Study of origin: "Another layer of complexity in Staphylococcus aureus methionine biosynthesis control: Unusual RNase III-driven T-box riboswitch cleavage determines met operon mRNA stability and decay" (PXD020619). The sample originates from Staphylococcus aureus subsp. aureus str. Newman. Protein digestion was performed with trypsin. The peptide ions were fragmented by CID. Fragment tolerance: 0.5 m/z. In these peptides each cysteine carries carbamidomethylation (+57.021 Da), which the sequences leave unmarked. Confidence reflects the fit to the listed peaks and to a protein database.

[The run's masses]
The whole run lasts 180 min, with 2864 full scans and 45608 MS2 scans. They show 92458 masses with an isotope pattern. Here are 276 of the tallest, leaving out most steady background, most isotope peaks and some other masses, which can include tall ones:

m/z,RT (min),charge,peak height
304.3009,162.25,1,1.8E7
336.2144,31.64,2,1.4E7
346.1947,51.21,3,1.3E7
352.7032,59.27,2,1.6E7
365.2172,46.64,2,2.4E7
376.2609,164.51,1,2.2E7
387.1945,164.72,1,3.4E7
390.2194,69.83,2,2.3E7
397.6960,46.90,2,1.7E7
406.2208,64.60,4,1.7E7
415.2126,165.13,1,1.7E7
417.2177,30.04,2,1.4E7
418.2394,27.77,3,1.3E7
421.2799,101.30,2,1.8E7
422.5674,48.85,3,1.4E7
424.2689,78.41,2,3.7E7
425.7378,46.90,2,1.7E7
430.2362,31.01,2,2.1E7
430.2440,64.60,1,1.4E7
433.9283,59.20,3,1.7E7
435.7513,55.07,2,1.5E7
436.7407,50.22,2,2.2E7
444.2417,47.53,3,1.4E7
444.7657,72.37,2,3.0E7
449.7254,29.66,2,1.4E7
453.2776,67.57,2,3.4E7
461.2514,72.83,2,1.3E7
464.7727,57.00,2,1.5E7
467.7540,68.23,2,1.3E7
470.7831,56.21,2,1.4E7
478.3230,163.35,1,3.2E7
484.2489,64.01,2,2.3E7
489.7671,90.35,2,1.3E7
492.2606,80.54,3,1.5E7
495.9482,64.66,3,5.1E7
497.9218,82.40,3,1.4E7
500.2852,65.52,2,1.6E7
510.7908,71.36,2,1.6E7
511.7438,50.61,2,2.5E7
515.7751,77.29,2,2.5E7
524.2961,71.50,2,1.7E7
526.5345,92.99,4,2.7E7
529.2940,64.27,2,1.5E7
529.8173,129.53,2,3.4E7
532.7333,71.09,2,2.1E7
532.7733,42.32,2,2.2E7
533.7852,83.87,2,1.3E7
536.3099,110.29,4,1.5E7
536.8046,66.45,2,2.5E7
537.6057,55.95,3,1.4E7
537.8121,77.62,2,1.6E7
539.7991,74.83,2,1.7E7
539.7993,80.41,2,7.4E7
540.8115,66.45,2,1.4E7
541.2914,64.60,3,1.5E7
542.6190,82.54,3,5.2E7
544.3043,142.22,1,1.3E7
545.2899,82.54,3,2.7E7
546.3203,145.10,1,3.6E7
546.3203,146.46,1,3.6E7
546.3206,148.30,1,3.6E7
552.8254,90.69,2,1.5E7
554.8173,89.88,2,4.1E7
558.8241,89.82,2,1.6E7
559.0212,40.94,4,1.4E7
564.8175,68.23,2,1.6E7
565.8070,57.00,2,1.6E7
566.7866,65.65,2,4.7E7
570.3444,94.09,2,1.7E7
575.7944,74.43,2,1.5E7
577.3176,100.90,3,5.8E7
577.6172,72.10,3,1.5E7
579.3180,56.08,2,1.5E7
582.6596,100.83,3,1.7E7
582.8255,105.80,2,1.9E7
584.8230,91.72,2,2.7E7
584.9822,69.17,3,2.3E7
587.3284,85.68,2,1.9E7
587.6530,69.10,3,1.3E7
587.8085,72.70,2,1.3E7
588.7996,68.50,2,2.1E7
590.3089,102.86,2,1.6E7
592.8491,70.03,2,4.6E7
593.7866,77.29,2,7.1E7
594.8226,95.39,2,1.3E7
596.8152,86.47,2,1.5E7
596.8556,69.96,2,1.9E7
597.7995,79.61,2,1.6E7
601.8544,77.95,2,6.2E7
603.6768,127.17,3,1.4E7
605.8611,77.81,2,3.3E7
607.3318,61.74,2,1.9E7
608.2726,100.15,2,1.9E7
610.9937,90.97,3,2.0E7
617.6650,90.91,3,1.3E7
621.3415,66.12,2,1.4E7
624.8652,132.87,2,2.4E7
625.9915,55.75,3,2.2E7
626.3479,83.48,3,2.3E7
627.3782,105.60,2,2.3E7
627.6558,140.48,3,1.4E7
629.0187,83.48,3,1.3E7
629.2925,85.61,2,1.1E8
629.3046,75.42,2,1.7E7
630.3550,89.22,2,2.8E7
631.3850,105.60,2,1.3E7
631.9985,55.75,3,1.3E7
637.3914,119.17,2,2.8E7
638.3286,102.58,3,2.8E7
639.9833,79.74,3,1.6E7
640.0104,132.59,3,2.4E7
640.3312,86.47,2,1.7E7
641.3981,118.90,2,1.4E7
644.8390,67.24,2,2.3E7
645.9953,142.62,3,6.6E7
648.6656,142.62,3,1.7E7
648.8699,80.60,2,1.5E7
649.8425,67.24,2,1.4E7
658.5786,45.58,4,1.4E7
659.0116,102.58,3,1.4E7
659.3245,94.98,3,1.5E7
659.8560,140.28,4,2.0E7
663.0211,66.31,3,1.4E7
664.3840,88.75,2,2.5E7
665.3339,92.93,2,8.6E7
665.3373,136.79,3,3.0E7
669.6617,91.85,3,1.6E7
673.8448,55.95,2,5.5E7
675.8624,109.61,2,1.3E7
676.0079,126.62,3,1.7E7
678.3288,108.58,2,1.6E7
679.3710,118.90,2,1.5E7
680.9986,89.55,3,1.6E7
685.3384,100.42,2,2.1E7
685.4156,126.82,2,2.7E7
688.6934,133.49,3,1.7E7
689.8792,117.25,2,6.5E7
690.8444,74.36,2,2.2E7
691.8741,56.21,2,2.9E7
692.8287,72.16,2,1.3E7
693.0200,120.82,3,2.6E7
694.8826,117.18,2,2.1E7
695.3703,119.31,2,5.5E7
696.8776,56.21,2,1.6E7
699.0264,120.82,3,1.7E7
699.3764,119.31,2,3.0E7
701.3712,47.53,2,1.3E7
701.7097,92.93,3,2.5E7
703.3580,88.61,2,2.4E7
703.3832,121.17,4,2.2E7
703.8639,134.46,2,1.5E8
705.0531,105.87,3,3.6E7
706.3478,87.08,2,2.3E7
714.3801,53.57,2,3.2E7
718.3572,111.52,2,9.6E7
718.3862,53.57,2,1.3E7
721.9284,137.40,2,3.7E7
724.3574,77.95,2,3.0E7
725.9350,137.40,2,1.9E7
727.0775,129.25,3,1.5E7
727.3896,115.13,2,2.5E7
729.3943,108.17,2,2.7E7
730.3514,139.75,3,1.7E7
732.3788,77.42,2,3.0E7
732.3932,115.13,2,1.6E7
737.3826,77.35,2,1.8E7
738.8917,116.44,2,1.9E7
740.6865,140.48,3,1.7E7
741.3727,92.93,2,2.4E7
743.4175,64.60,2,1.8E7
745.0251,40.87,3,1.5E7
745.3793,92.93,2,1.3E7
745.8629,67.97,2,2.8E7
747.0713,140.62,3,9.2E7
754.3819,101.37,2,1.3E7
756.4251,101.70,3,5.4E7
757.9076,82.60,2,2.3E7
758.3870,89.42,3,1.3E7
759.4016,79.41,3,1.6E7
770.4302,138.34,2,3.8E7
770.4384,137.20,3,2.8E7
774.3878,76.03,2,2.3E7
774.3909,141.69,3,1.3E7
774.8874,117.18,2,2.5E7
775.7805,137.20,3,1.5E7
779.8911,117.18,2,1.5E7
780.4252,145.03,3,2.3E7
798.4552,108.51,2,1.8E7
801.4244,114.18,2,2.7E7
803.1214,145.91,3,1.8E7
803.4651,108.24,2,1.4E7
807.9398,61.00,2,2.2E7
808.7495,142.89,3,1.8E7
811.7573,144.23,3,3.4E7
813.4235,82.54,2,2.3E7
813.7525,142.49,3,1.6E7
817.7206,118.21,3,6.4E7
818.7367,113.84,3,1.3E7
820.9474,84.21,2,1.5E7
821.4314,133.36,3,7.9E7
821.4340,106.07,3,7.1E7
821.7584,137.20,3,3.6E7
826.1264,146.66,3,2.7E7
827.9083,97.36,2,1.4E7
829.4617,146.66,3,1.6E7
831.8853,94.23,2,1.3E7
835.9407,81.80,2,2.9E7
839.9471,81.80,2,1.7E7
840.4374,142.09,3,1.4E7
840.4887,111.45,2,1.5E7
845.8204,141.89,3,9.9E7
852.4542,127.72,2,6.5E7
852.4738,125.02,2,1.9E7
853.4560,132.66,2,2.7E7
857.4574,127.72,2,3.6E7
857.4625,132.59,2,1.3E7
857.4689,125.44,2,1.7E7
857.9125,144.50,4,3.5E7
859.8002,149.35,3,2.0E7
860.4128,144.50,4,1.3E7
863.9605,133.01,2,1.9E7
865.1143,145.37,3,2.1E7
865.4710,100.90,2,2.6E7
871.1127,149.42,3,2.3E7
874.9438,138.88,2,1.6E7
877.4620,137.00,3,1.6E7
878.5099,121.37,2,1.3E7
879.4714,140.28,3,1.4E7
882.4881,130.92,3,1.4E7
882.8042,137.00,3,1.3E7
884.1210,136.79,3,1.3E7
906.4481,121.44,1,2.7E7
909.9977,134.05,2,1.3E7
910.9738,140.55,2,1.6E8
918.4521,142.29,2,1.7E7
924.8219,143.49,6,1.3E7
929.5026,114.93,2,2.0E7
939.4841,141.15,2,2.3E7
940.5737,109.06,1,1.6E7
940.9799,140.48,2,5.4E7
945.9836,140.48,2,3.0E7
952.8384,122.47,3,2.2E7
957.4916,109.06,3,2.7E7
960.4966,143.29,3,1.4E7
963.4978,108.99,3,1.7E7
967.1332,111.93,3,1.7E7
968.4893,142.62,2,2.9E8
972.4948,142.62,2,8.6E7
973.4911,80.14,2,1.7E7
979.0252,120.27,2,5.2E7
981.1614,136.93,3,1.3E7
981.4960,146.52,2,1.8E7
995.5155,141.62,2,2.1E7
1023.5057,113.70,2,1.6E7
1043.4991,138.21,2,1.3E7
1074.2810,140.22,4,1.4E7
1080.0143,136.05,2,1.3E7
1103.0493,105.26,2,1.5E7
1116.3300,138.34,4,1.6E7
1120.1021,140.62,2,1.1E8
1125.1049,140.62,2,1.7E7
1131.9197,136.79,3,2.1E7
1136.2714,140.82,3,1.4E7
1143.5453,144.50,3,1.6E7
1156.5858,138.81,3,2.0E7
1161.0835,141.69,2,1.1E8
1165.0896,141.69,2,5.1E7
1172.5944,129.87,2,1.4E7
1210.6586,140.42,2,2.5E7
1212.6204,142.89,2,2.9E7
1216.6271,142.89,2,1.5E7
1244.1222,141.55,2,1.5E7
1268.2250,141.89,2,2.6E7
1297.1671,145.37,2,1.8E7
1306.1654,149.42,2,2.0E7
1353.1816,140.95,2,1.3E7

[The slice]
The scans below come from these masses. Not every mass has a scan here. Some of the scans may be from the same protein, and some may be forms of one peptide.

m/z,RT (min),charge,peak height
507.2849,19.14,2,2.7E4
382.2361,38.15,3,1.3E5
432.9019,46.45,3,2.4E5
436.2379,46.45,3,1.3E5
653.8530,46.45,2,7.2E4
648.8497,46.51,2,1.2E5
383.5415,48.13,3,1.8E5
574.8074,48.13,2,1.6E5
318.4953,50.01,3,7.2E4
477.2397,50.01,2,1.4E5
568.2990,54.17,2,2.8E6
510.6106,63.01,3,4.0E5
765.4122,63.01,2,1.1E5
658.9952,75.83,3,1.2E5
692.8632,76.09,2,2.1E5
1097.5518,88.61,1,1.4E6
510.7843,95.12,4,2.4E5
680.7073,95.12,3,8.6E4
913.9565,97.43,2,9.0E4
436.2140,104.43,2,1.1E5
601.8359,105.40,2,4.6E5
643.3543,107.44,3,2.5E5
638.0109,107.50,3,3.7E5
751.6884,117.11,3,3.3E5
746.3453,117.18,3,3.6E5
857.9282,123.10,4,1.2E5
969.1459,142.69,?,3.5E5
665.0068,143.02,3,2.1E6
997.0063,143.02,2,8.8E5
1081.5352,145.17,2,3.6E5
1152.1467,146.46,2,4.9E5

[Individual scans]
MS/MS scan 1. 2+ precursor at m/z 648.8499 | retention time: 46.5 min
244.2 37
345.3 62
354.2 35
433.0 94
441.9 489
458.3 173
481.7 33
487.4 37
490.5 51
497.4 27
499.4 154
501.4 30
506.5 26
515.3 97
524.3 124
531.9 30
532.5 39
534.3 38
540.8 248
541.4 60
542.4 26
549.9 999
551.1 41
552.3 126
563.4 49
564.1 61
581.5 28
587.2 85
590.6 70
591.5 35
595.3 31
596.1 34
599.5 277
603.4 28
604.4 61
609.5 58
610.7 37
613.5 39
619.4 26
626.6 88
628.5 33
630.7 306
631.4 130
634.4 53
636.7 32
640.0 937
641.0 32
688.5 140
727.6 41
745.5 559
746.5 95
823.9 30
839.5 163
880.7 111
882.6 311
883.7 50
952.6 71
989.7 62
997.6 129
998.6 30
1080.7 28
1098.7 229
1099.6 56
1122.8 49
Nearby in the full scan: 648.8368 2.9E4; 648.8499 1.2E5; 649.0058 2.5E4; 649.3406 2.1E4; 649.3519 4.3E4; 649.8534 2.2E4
Sequence: VVTDHGTEIGIR
Assignment confidence: secure
Peak labels:
y3 345.3
y8-H2O 2+ 433.0
y8 2+ 441.9
y4 458.3
y9 2+ 499.4
a5 524.3
b5-H2O 534.3
y10 2+ 549.9
b5 552.3
y11 2+ 599.5
b6 609.5
precursor-H2O 2+ 640.0
y6 688.5
y7 745.5
y7 isotope 746.5
b8 839.5
y8 882.6
y8 isotope 883.7
b9 952.6
y9 997.6
y9 isotope 998.6
y10-H2O 1080.7
y10 1098.7
y10 isotope 1099.6
b11 1122.8

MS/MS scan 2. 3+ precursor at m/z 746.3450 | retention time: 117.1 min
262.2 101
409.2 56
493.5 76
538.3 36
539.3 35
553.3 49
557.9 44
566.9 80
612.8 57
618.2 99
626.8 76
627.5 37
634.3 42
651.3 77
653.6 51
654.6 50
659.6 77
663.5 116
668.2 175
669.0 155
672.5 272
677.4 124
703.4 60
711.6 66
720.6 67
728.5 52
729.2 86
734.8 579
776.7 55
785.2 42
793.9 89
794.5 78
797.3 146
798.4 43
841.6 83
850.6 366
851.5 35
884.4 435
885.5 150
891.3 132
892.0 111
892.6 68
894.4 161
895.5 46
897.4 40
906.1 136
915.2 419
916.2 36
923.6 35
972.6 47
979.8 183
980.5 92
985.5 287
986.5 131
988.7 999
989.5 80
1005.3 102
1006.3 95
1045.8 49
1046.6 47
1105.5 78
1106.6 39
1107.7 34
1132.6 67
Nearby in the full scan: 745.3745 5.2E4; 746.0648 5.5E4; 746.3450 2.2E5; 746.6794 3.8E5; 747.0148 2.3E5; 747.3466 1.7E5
Sequence: FNFELKDPNFTSEENMFK
Assignment confidence: secure
Peak labels:
b2 262.2
b3 409.2
b4 538.3
b9 2+ 553.3
y9 2+ 566.9
b10 2+ 626.8
b5-NH3 634.3
y11-H2O 2+ 663.5
y5 668.2
y11 2+ 672.5
b11 2+ 677.4
y13 2+ 793.9
y6 797.3
y6 isotope 798.4
y14-H2O 2+ or b14-NH3 2+ 841.6
y14 2+ 850.6
y7 884.4
y7 isotope 885.5
b7 894.4
b7 isotope 895.5
y15-H2O 2+ 906.1
y15 2+ 915.2
b16 2+ 972.6
y8 985.5
y8 isotope 986.5
y16 2+ 988.7
b9 1105.5
b9 isotope 1106.6
y9 1132.6

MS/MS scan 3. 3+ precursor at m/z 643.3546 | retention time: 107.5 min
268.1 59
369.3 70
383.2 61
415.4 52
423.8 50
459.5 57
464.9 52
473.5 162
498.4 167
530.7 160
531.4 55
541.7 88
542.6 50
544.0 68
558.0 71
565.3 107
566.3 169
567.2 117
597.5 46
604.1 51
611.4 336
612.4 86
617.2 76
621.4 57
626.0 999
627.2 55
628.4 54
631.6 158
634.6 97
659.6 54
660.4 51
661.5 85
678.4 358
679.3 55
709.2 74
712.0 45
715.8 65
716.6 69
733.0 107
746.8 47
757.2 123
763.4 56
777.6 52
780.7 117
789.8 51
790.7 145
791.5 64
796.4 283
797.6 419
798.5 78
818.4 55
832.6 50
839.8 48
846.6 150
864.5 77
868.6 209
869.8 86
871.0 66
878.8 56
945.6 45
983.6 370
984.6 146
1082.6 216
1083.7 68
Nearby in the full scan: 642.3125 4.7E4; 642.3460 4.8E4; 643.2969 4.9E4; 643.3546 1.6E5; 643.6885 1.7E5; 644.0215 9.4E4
Sequence: IK[Label:13C(6)15N(2)]NEGQPAVDAWLETLK[Label:13C(6)15N(2)]
Assignment confidence: secure
Peak labels:
y3 369.3
b8 2+ 423.8
b9 2+ 473.5
y4 498.4
y9 2+ 541.7
b11 2+ 566.3
y5 611.4
y5 isotope 612.4
y11 2+ 626.0
b12 2+ 659.6
b6-NH3 661.5
b6 678.4
b6 isotope 679.3
b14 2+ 780.7
y6 797.6
y6 isotope 798.5
b8 846.6
y7 868.6
y7 isotope 869.8
b9 945.6
y8 983.6
y8 isotope 984.6
y9 1082.6
y9 isotope 1083.7

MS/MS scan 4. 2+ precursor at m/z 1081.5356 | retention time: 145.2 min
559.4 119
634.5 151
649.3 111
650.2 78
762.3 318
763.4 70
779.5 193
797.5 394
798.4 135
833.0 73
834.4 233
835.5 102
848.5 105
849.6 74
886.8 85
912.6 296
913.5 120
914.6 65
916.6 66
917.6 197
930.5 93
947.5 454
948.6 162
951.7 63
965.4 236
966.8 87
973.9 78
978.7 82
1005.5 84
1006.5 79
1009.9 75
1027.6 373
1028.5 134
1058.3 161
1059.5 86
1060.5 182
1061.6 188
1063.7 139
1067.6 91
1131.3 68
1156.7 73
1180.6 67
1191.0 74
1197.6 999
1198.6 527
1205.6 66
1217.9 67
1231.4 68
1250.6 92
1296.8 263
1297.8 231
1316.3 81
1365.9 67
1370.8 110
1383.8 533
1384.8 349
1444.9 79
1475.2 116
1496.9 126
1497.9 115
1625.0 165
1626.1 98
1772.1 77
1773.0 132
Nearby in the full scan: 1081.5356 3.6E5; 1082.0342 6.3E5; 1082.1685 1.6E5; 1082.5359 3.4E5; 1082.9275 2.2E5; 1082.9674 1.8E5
Sequence: NYIFGALSVLGDDYTNMLR
Assignment confidence: secure
Peak labels:
y5 634.5
b6-NH3 649.3
b7-NH3 762.3
b7-NH3 isotope 763.4
b7 779.5
y6 797.5
y6 isotope 798.4
b8-H2O 848.5
y16 2+ 886.8
y7 912.6
y7 isotope 913.5
y8 1027.6
y8 isotope 1028.5
b10-NH3 1061.6
y9-NH3 1067.6
y10-NH3 1180.6
y10 1197.6
y10 isotope 1198.6
y11 1296.8
y11 isotope 1297.8
b13 1365.9
y12 1383.8
y12 isotope 1384.8
y13 1496.9
y13 isotope 1497.9
y15 1625.0
y15 isotope 1626.1
y16 1772.1

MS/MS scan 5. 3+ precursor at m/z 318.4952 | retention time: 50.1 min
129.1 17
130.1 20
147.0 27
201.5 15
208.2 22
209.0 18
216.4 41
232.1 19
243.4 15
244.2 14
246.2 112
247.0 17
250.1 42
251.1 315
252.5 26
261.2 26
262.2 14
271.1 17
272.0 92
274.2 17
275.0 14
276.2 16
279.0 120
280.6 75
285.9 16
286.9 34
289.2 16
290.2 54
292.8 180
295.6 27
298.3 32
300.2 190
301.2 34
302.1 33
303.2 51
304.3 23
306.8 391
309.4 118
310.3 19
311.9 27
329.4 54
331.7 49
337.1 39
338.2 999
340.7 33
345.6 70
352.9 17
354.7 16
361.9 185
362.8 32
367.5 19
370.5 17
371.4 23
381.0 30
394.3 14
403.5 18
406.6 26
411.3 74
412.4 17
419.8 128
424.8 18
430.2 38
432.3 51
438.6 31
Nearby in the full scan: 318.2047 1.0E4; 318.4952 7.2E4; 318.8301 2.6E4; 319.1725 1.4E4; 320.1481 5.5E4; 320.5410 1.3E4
Sequence: DYDKWVK
Assignment confidence: secure
Peak labels:
y1 147.0
y2 246.2
a2 251.1
b2 279.0
y5 2+ 338.2
y6 2+ 419.8
y3 432.3

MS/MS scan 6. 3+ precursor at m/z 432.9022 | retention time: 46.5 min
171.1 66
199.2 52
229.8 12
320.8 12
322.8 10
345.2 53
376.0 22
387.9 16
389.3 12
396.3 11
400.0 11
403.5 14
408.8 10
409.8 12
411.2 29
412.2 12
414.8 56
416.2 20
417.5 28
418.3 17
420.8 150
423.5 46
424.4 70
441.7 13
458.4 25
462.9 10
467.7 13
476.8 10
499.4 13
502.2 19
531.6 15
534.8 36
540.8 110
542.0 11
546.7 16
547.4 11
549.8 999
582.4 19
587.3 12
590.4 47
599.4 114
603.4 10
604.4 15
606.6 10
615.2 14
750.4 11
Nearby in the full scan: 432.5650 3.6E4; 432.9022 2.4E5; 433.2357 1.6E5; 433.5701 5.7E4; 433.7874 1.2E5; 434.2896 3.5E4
The same neutral mass as scan 1, in a different charge state and at about the same time. Recurring here: scan 1's y3, y4, y10 2+ and y11 2+.
Sequence: VVTDHGTEIGIR
Assignment confidence: secure
Peak labels:
a2 171.1
b2 199.2
y3 345.2
b8-H2O 2+ 411.2
y4 458.4
y10-H2O 2+ 540.8
y10 2+ 549.8
y11-H2O 2+ 590.4
y11 2+ 599.4

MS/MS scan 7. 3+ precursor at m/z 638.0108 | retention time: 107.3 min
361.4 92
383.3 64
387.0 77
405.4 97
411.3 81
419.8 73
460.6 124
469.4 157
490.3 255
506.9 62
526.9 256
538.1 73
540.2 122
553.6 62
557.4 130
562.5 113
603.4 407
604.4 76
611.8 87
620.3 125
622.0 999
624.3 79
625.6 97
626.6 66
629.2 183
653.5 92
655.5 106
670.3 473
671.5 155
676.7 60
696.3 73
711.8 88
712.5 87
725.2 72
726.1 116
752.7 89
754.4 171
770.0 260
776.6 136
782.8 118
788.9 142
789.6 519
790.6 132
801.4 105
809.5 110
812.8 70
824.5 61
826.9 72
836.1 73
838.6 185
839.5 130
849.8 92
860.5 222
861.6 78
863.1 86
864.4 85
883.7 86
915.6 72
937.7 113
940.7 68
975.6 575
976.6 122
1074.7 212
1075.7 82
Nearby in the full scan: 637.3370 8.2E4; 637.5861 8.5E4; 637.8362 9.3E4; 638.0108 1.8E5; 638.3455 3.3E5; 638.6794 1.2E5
Sequence: IKNEGQPAVDAWLETLK
Assignment confidence: secure
Peak labels:
y3 361.4
b8 2+ 419.8
b9 2+ 469.4
y4 490.3
b10 2+ 526.9
y9 2+ 538.1
b11 2+ 562.5
y5 603.4
y5 isotope 604.4
y11 2+ 622.0
b12 2+ 655.5
b6 670.3
b6 isotope 671.5
b13 2+ 711.8
b14 2+ 776.6
y6 789.6
y6 isotope 790.6
y15 2+ 836.1
b8 838.6
y7 860.5
y7 isotope 861.6
b16 2+ 883.7
b9 937.7
y8 975.6
y8 isotope 976.6
y9 1074.7
y9 isotope 1075.7

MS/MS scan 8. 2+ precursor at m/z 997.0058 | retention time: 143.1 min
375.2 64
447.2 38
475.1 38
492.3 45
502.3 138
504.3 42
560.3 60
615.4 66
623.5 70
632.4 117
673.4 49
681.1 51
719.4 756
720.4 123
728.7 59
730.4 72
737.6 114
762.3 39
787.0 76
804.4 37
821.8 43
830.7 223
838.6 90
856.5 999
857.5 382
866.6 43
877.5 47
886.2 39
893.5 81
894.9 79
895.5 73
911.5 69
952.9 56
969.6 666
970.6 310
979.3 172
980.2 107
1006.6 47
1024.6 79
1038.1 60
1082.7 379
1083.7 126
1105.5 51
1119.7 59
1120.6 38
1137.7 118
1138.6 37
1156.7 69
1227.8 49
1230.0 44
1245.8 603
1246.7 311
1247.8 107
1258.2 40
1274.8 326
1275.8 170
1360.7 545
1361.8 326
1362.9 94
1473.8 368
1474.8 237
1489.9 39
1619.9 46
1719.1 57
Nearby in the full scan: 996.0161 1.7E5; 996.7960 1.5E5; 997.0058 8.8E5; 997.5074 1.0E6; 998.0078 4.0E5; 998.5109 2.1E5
Sequence: GFESVIDYLLHSQEVTR
Assignment confidence: secure
Peak labels:
y3 375.2
a5 492.3
b5-H2O 502.3
y4 504.3
y10 2+ 623.5
y5 632.4
y11 2+ 681.1
y6 719.4
b7-H2O 730.4
y12 2+ 737.6
y13 2+ 787.0
y14 2+ 830.7
y7-H2O 838.6
y7 856.5
y7 isotope 857.5
b8-H2O 893.5
b8 911.5
y8 969.6
y8 isotope 970.6
b9-H2O 1006.6
b9 1024.6
y9 1082.7
y9 isotope 1083.7
b10-H2O 1119.7
b10-H2O isotope 1120.6
b10 1137.7
b10 isotope 1138.6
y10-H2O 1227.8
y10 1245.8
y10 isotope 1246.7
b11 1274.8
b11 isotope 1275.8
y11 1360.7
y12 1473.8
y12 isotope 1474.8
b13 1489.9

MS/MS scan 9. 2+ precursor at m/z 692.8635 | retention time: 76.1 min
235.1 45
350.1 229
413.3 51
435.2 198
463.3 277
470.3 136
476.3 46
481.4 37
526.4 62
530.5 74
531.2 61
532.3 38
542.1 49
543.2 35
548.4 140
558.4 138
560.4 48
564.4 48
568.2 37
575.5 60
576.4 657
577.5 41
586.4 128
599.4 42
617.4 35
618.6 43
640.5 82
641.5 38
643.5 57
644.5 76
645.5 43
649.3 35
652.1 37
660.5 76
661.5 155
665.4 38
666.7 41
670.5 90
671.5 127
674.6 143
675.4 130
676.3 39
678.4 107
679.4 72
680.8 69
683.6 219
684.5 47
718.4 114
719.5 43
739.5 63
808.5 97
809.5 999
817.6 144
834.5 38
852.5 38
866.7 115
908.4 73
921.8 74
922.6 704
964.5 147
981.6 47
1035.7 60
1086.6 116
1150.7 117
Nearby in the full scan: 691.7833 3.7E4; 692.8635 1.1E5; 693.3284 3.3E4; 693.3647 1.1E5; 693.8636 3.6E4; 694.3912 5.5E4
Sequence: YADIIIPEGGSNK[Label:13C(6)15N(2)]
Assignment confidence: secure
Peak labels:
b2 235.1
b3 350.1
y4 413.3
a4 435.2
b4 463.3
y5 470.3
a5 548.4
b5-H2O 558.4
b5 576.4
b5 isotope 577.5
y6 599.4
y7-H2O 678.4
y8 809.5
y9 922.6
y10 1035.7
y11 1150.7

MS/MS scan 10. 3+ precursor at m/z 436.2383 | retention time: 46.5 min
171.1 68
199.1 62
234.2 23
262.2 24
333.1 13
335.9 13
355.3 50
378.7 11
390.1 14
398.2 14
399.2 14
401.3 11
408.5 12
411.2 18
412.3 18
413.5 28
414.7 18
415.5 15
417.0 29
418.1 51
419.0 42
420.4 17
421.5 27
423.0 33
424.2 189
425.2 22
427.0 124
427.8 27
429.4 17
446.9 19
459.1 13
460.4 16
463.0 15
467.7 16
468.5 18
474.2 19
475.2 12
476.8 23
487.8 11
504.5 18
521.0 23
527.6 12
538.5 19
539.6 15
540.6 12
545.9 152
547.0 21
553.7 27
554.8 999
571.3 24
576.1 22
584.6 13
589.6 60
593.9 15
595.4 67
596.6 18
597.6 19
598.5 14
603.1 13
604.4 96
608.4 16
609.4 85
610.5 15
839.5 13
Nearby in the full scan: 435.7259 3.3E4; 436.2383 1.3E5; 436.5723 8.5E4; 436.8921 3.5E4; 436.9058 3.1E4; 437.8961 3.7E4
Against scan 1, the neutral mass is about 10.01 Da heavier. Shared peaks include that scan's b6. Shifted by that mass, divided by the ion's charge: that scan's y3 to 355.3, y10 2+ to 554.8, y11 2+ to 604.4.
Sequence: VVTDHGTEIGIR[Label:13C(6)15N(4)]
Assignment confidence: secure
Peak labels:
a2 171.1
b2 199.1
y3 355.3
b9 2+ 476.8
y10-H2O 2+ 545.9
y10 2+ 554.8
y11 2+ 604.4
b6 609.4
b6 isotope 610.5

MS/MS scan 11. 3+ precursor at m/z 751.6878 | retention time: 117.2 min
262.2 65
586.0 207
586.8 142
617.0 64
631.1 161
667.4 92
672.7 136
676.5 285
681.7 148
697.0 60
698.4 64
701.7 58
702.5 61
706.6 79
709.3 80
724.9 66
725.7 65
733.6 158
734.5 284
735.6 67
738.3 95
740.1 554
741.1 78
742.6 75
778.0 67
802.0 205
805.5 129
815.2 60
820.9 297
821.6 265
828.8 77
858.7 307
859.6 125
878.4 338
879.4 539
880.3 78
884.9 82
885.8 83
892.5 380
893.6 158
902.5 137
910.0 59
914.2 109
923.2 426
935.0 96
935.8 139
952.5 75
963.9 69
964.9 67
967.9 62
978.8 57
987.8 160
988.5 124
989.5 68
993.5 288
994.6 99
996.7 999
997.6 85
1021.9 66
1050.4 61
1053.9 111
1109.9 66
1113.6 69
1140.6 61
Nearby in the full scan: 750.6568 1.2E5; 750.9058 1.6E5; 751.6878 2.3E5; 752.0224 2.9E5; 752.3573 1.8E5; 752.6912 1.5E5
Against scan 2, this peptide measures about 16.03 Da heavier. Shared peaks include scan 2's b2. Shifted by that mass, divided by the ion's charge: that scan's y13 2+ to 802.0, y14 2+ to 858.7, y15 2+ to 923.2, y16 2+ to 996.7.
Sequence: FNFELK[Label:13C(6)15N(2)]DPNFTSEENMFK[Label:13C(6)15N(2)]
Assignment confidence: secure
Peak labels:
b2 262.2
b10 2+ 631.1
y11-H2O 2+ 667.4
y5 or y11 2+ 676.5
b11 2+ 681.7
y13 2+ 802.0
y6 805.5
y14 2+ 858.7
y7 892.5
y7 isotope 893.6
y15-H2O 2+ 914.2
y15 2+ 923.2
y8 993.5
y8 isotope 994.6
y16 2+ 996.7
y17 2+ 1053.9
b9 1113.6
y9 1140.6

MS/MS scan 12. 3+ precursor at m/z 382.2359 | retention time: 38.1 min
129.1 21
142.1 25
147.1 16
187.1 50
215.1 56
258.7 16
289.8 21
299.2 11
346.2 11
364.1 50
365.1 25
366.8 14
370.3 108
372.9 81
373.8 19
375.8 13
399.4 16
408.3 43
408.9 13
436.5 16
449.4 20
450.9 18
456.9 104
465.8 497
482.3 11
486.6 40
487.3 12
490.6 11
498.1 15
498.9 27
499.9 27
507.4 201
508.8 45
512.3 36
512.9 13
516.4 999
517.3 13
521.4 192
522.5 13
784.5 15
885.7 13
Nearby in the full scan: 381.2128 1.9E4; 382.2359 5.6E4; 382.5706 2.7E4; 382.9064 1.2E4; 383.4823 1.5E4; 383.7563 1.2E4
Sequence: ITDAIDKLKK
Assignment confidence: secure
Peak labels:
y1-H2O 129.1
a2 187.1
b2 215.1
y3-H2O or b7-H2O 2+ 370.3
y6 2+ 372.9
y7 2+ 408.3
y8-H2O 2+ 456.9
y8 2+ 465.8
b9 2+ 499.9
y9-H2O 2+ 507.4
y4 516.4
y4 isotope 517.3

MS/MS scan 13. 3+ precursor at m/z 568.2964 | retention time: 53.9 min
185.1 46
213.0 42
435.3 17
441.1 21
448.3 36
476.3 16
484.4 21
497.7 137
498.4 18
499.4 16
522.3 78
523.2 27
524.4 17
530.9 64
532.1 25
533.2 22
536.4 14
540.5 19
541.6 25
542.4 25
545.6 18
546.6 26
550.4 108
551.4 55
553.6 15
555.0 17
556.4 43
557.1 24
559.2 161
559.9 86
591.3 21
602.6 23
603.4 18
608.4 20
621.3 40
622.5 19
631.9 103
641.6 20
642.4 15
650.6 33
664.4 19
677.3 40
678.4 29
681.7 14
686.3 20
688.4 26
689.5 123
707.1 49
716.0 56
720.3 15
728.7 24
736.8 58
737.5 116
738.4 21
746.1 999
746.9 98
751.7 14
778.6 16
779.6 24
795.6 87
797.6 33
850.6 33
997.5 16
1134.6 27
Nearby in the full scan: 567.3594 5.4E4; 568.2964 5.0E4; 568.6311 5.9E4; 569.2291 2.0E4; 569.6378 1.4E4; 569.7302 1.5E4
Sequence: LVLDKHFNDVSSSNK
Assignment confidence: secure
Peak labels:
a2 185.1
b2 213.0
b8 2+ 484.4
y13 3+ 497.7
y5 522.3
y5 isotope 523.2
y10-H2O 2+ or y10-NH3 2+ 559.2
b10 2+ 591.3
y6 621.3
y6 isotope 622.5
y11 2+ 631.9
b6-H2O 688.4
y12 2+ 689.5
y13 2+ 746.1
y14 2+ 795.6
y8 850.6
y10 1134.6

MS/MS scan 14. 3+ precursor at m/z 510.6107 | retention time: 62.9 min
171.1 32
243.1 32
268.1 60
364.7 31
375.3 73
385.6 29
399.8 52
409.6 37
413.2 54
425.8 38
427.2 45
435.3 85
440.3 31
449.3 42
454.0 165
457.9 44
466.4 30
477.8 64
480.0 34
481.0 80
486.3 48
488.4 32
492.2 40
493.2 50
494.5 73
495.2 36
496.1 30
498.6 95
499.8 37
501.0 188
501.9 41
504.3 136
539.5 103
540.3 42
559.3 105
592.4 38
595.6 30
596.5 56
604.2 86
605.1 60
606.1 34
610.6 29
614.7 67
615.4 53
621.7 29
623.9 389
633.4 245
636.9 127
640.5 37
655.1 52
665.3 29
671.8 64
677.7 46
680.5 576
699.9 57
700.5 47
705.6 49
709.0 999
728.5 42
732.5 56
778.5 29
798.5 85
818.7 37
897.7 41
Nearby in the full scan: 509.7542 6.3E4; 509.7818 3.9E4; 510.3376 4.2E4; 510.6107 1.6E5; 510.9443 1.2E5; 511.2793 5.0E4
Sequence: LGLEKEQVEESIR
Assignment confidence: secure
Peak labels:
y3 375.3
b7 2+ 399.8
b8 2+ 449.3
y11 3+ 454.0
y4 504.3
y9 2+ 559.3
y10 2+ 623.9
y5 633.4
y11 2+ 680.5
y12 2+ 709.0
y6 732.5
b7 798.5
b8 897.7

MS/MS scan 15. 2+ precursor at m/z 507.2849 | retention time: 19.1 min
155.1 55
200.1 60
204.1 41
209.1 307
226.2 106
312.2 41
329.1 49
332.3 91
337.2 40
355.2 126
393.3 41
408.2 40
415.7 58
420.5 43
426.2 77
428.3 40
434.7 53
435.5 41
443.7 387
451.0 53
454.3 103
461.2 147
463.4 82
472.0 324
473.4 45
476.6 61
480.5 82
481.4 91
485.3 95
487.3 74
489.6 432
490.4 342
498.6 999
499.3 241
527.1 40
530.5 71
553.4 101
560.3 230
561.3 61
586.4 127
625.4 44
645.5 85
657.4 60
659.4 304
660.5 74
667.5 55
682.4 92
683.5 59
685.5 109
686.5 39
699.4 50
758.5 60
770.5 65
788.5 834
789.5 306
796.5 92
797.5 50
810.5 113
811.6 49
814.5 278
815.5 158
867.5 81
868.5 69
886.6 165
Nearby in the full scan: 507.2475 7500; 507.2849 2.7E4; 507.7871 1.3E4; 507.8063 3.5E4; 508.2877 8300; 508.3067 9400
Sequence: [Delta:H(2)C(2)]-AKEVVENAK
Assignment confidence: uncertain
Peak labels:
b2-NH3 209.1
b2 226.2
y3 332.3
b3-H2O 337.2
b3 355.2
b4 454.3
y4 461.2
precursor-H2O 2+ 498.6
b5 553.4
y5 560.3
y5 isotope 561.3
y6 659.4
y6 isotope 660.5
b6 682.4
y7-H2O 770.5
y7 788.5
y7 isotope 789.5
b7 796.5
b7 isotope 797.5
b8 867.5

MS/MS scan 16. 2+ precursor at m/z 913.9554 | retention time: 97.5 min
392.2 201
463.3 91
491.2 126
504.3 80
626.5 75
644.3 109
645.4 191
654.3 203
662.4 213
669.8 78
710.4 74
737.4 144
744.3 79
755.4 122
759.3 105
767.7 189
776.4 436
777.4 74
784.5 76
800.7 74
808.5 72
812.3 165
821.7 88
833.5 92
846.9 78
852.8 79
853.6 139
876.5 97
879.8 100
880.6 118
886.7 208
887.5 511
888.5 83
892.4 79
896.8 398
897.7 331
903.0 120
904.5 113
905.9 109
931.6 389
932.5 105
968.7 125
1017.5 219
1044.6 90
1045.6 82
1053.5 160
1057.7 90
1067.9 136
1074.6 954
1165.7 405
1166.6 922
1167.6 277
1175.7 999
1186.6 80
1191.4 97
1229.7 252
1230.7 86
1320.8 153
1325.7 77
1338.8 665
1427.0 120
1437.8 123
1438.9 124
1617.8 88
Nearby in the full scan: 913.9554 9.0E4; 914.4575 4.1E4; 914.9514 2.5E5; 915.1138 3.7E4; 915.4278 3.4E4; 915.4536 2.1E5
Sequence: no reliable match

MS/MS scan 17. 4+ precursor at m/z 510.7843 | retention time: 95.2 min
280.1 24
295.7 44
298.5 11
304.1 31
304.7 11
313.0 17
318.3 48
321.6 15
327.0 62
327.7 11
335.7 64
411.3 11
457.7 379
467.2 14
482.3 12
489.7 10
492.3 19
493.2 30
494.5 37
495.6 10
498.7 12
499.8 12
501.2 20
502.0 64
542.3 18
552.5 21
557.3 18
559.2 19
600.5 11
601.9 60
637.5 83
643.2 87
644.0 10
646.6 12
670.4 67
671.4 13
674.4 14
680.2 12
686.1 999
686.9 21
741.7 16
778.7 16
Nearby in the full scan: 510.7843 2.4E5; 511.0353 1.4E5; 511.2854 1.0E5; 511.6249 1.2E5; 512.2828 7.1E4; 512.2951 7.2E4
Compared with scan 7, this peptide measures about 128.10 Da heavier. The peaks in common include that scan's b6. Moved by the same mass, divided by the ion's charge: that scan's y9 2+ to 601.9 (y10 2+ here), y11 2+ to 686.1 (y12 2+ here).
Sequence: IKNEGQPAVDAWLETLKK
Assignment confidence: secure
Peak labels:
b6 2+ 335.7
y12 3+ 457.7
y9 2+ 552.5
y10 2+ 601.9
y11 2+ 637.5
y17 3+ 643.2
b6 670.4
b6 isotope 671.4
y12 2+ 686.1

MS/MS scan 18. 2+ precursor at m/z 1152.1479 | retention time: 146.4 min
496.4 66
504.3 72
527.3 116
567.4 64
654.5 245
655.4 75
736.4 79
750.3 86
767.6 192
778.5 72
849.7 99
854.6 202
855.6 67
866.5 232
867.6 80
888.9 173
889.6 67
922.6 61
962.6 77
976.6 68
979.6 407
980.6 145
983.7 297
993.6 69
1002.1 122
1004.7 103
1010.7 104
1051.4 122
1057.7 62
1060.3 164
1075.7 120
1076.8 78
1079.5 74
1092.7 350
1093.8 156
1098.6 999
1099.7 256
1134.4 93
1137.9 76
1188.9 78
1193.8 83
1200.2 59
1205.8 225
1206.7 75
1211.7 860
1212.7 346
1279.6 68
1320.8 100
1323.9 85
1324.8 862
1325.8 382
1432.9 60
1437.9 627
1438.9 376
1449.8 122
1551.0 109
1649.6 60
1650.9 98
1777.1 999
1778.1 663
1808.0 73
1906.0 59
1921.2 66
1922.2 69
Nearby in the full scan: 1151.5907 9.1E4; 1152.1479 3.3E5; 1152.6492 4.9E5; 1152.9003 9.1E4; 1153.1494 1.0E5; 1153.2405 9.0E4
Sequence: AIVNEPEILLLDESLSALDLK[Label:13C(6)15N(2)]
Assignment confidence: secure
Peak labels:
y4 496.4
b5 527.3
y5 567.4
y6 654.5
y6 isotope 655.4
b7-NH3 736.4
y7 767.6
y8 854.6
y8 isotope 855.6
b8 866.5
b8 isotope 867.6
b9-NH3 962.6
b9 979.6
b9 isotope 980.6
y9 983.7
y18 2+ 1010.7
y19-H2O 2+ 1051.4
y19 2+ 1060.3
b10-NH3 1075.7
b10-NH3 isotope 1076.8
b10 1092.7
b10 isotope 1093.8
y10 1098.6
y10 isotope 1099.7
b11-NH3 1188.9
b11 1205.8
b11 isotope 1206.7
y11 1211.7
y11 isotope 1212.7
b12 1320.8
y12 1324.8
y12 isotope 1325.8
b13-NH3 1432.9
y13 1437.9
y13 isotope 1438.9
b13 1449.8
y14 1551.0
y16 1777.1
y16 isotope 1778.1
b17 1808.0
y17 1906.0
b18 1921.2
b18 isotope 1922.2

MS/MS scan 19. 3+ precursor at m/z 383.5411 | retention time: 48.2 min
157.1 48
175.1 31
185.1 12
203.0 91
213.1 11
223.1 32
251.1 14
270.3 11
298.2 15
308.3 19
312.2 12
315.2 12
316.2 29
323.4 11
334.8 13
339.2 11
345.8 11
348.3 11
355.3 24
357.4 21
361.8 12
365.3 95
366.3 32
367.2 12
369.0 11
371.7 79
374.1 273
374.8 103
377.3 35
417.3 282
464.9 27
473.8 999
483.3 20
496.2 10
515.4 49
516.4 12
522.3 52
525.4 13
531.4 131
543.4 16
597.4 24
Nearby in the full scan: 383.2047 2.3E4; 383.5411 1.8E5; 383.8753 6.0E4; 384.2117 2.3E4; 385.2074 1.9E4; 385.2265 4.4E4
Sequence: SDLSMAQLRK
Assignment confidence: secure
Peak labels:
a2 175.1
b2 203.0
b3 316.2
y6 2+ 374.1
y7 2+ 417.3
y8-H2O 2+ 464.9
y8 2+ 473.8
y9-H2O 2+ 522.3
y9 2+ 531.4

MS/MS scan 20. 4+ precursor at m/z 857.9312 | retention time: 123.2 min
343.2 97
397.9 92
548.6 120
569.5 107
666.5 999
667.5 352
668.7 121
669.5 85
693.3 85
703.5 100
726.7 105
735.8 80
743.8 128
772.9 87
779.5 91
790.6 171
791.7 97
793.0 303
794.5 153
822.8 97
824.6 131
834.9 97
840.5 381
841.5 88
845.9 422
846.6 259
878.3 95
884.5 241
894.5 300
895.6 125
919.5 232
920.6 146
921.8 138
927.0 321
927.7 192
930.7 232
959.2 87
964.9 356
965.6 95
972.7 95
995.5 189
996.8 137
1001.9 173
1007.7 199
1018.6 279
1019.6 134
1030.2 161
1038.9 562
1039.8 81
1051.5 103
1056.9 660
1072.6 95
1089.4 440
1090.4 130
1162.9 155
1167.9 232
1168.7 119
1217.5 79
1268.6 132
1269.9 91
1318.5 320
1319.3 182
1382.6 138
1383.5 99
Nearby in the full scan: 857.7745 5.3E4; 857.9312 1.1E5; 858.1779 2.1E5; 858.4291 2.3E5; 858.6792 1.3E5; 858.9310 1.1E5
Relative to scan 2, this peptide measures about 1191.68 Da heavier. Shared peaks include scan 2's b7 and b16 2+. Shifted by that mass, divided by the ion's charge: that scan's y9 2+ to 1162.9 (y20 2+ here), y11 2+ to 1268.6 (y22 2+ here).
Sequence: FNFELKDPNFTSEENMFKDVSDKPLIPAR
Assignment confidence: probable
Peak labels:
y3 343.2
y7 2+ 397.9
y10 2+ 548.6
y5 569.5
y6 666.5
y6 isotope 667.5
y19 3+ 726.7
b6 779.5
y7 794.5
y22 3+ 845.9
b7 894.5
b7 isotope 895.6
y24 3+ 927.0
y16 2+ 930.7
y25 3+ 964.9
b16 2+ 972.7
y17 2+ 995.5
y9 996.8
y26 3+ 1007.7
y18 2+ 1038.9
y27 3+ 1056.9
y19 2+ 1089.4
y20 2+ 1162.9
b19 2+ 1167.9
b20 2+ 1217.5
y22 2+ 1268.6
b22 2+ 1318.5
b23 2+ 1382.6

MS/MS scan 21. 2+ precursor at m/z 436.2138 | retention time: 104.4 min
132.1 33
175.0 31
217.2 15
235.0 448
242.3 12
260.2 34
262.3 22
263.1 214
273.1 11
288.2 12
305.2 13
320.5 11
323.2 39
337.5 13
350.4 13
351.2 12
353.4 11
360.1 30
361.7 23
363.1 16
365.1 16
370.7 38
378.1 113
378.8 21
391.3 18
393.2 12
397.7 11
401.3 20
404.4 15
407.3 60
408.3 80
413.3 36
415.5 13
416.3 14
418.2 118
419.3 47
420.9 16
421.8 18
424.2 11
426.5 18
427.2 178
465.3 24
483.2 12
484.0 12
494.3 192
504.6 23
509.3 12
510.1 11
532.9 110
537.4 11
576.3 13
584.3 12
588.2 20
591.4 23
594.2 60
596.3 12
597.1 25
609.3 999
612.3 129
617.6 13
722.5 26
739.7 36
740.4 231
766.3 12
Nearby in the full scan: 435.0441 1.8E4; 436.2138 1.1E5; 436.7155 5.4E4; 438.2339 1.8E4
Sequence: DFDSFKI
Assignment confidence: secure
Peak labels:
y1 132.1
a2 235.0
y2 260.2
b2 263.1
b3-H2O 360.1
b3 378.1
y3 407.3
precursor-H2O 2+ 427.2
b4 465.3
y4 494.3
y5-H2O 591.4
b5-H2O 594.2
y5 609.3
b5 612.3
b6-H2O 722.5
b6 740.4

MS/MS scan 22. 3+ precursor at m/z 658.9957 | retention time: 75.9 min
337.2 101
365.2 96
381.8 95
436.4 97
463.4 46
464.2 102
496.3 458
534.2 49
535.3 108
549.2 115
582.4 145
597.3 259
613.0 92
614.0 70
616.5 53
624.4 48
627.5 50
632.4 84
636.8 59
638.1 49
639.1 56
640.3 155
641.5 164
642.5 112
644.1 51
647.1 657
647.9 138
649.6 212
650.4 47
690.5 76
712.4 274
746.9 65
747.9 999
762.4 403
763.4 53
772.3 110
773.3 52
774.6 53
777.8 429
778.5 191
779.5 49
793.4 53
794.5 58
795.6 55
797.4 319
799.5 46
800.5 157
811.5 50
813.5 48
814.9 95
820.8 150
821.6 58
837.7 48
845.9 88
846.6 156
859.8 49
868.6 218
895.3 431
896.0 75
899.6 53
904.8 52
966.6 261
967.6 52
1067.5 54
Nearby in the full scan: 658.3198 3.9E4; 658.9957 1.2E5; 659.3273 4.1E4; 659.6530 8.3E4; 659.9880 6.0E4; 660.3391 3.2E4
Sequence: QGPVVAIFGDTKPCSNER
Assignment confidence: secure
Peak labels:
b4-NH3 365.2
y6 2+ 381.8
b5-H2O 463.4
b5-NH3 464.2
y8 2+ 496.3
b6-NH3 535.3
y10 2+ 582.4
y12 2+ 712.4
y13 2+ 747.9
y6 762.4
y6 isotope 763.4
b8-H2O 794.5
y14 2+ 797.4
y16 2+ 895.3
b10-H2O 966.6
b10-H2O isotope 967.6

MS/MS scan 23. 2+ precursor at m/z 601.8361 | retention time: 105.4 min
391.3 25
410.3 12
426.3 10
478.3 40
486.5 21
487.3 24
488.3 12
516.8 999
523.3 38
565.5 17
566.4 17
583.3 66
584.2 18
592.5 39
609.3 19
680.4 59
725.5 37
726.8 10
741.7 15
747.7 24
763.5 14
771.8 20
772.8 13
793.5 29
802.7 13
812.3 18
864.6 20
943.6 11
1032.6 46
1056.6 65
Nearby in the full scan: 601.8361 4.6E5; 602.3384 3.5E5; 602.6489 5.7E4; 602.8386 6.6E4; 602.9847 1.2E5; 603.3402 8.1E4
Sequence: GIPAALAMSMIK
Assignment confidence: secure
Peak labels:
y3 391.3
b5 410.3
y4 478.3
y10 2+ 516.8
b6 523.3
y5 609.3
y6 680.4
b8 725.5
y7 793.5
y8 864.6
y10 1032.6
b11 1056.6

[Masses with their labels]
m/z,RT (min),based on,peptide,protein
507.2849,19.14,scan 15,[Delta:H(2)C(2)]-AKEVVENAK (uncertain),"SAV1625, if the peptide is right"
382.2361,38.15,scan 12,ITDAIDKLKK,SAV1625
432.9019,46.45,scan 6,VVTDHGTEIGIR,ureE
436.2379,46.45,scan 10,VVTDHGTEIGIR[Label:13C(6)15N(4)],ureE
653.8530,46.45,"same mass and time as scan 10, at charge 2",VVTDHGTEIGIR[Label:13C(6)15N(4)],ureE
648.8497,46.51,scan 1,VVTDHGTEIGIR,ureE
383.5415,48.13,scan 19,SDLSMAQLRK,proC
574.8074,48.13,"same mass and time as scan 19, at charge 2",SDLSMAQLRK,proC
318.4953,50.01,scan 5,DYDKWVK,qoxA
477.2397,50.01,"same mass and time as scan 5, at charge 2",DYDKWVK,qoxA
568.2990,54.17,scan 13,LVLDKHFNDVSSSNK,Isochorismatase family protein (A0A0H3KAV1)
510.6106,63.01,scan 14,LGLEKEQVEESIR,proC
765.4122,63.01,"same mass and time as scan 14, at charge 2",LGLEKEQVEESIR,proC
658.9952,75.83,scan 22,QGPVVAIFGDTKPCSNER,rnz
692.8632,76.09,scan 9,YADIIIPEGGSNK[Label:13C(6)15N(2)],udk
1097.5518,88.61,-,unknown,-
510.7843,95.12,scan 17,IKNEGQPAVDAWLETLKK,pepF
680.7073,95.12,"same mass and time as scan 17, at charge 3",IKNEGQPAVDAWLETLKK,pepF
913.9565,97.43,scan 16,unknown,-
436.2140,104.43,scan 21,DFDSFKI,rnz
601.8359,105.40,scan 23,GIPAALAMSMIK,rsbU
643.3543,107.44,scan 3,IK[Label:13C(6)15N(2)]NEGQPAVDAWLETLK[Label:13C(6)15N(2)],pepF
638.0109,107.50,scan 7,IKNEGQPAVDAWLETLK,pepF
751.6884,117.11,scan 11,FNFELK[Label:13C(6)15N(2)]DPNFTSEENMFK[Label:13C(6)15N(2)],qoxA
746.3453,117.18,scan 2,FNFELKDPNFTSEENMFK,qoxA
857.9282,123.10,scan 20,FNFELKDPNFTSEENMFKDVSDKPLIPAR,qoxA
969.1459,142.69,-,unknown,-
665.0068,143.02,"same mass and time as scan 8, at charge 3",GFESVIDYLLHSQEVTR,pepF
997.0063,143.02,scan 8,GFESVIDYLLHSQEVTR,pepF
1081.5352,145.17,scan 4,NYIFGALSVLGDDYTNMLR,pepF
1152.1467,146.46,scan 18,AIVNEPEILLLDESLSALDLK[Label:13C(6)15N(2)],potA

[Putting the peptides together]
- Scans 2, 5, 11 and 20: 3 peptides of Probable quinol oxidase subunit 2 (qoxA, Q99V36). These scans cover residues 221-227 and 279-307 of its 366 residues.
- Scans 3, 4, 7, 8 and 17: 4 peptides of Oligopeptidase F (pepF, A0A0H3KGB8). These scans cover residues 247-263, 321-339 and 538-555 of its 604 residues.
- Scans 14 and 19: 2 peptides of Pyrroline-5-carboxylate reductase (proC, Q99TZ0). These scans cover residues 192-204 and 217-226 of its 271 residues.
- Scans 21 and 22: 2 peptides of Ribonuclease Z (rnz, A6QH51). These scans cover residues 202-219 and 300-306 of its 306 residues.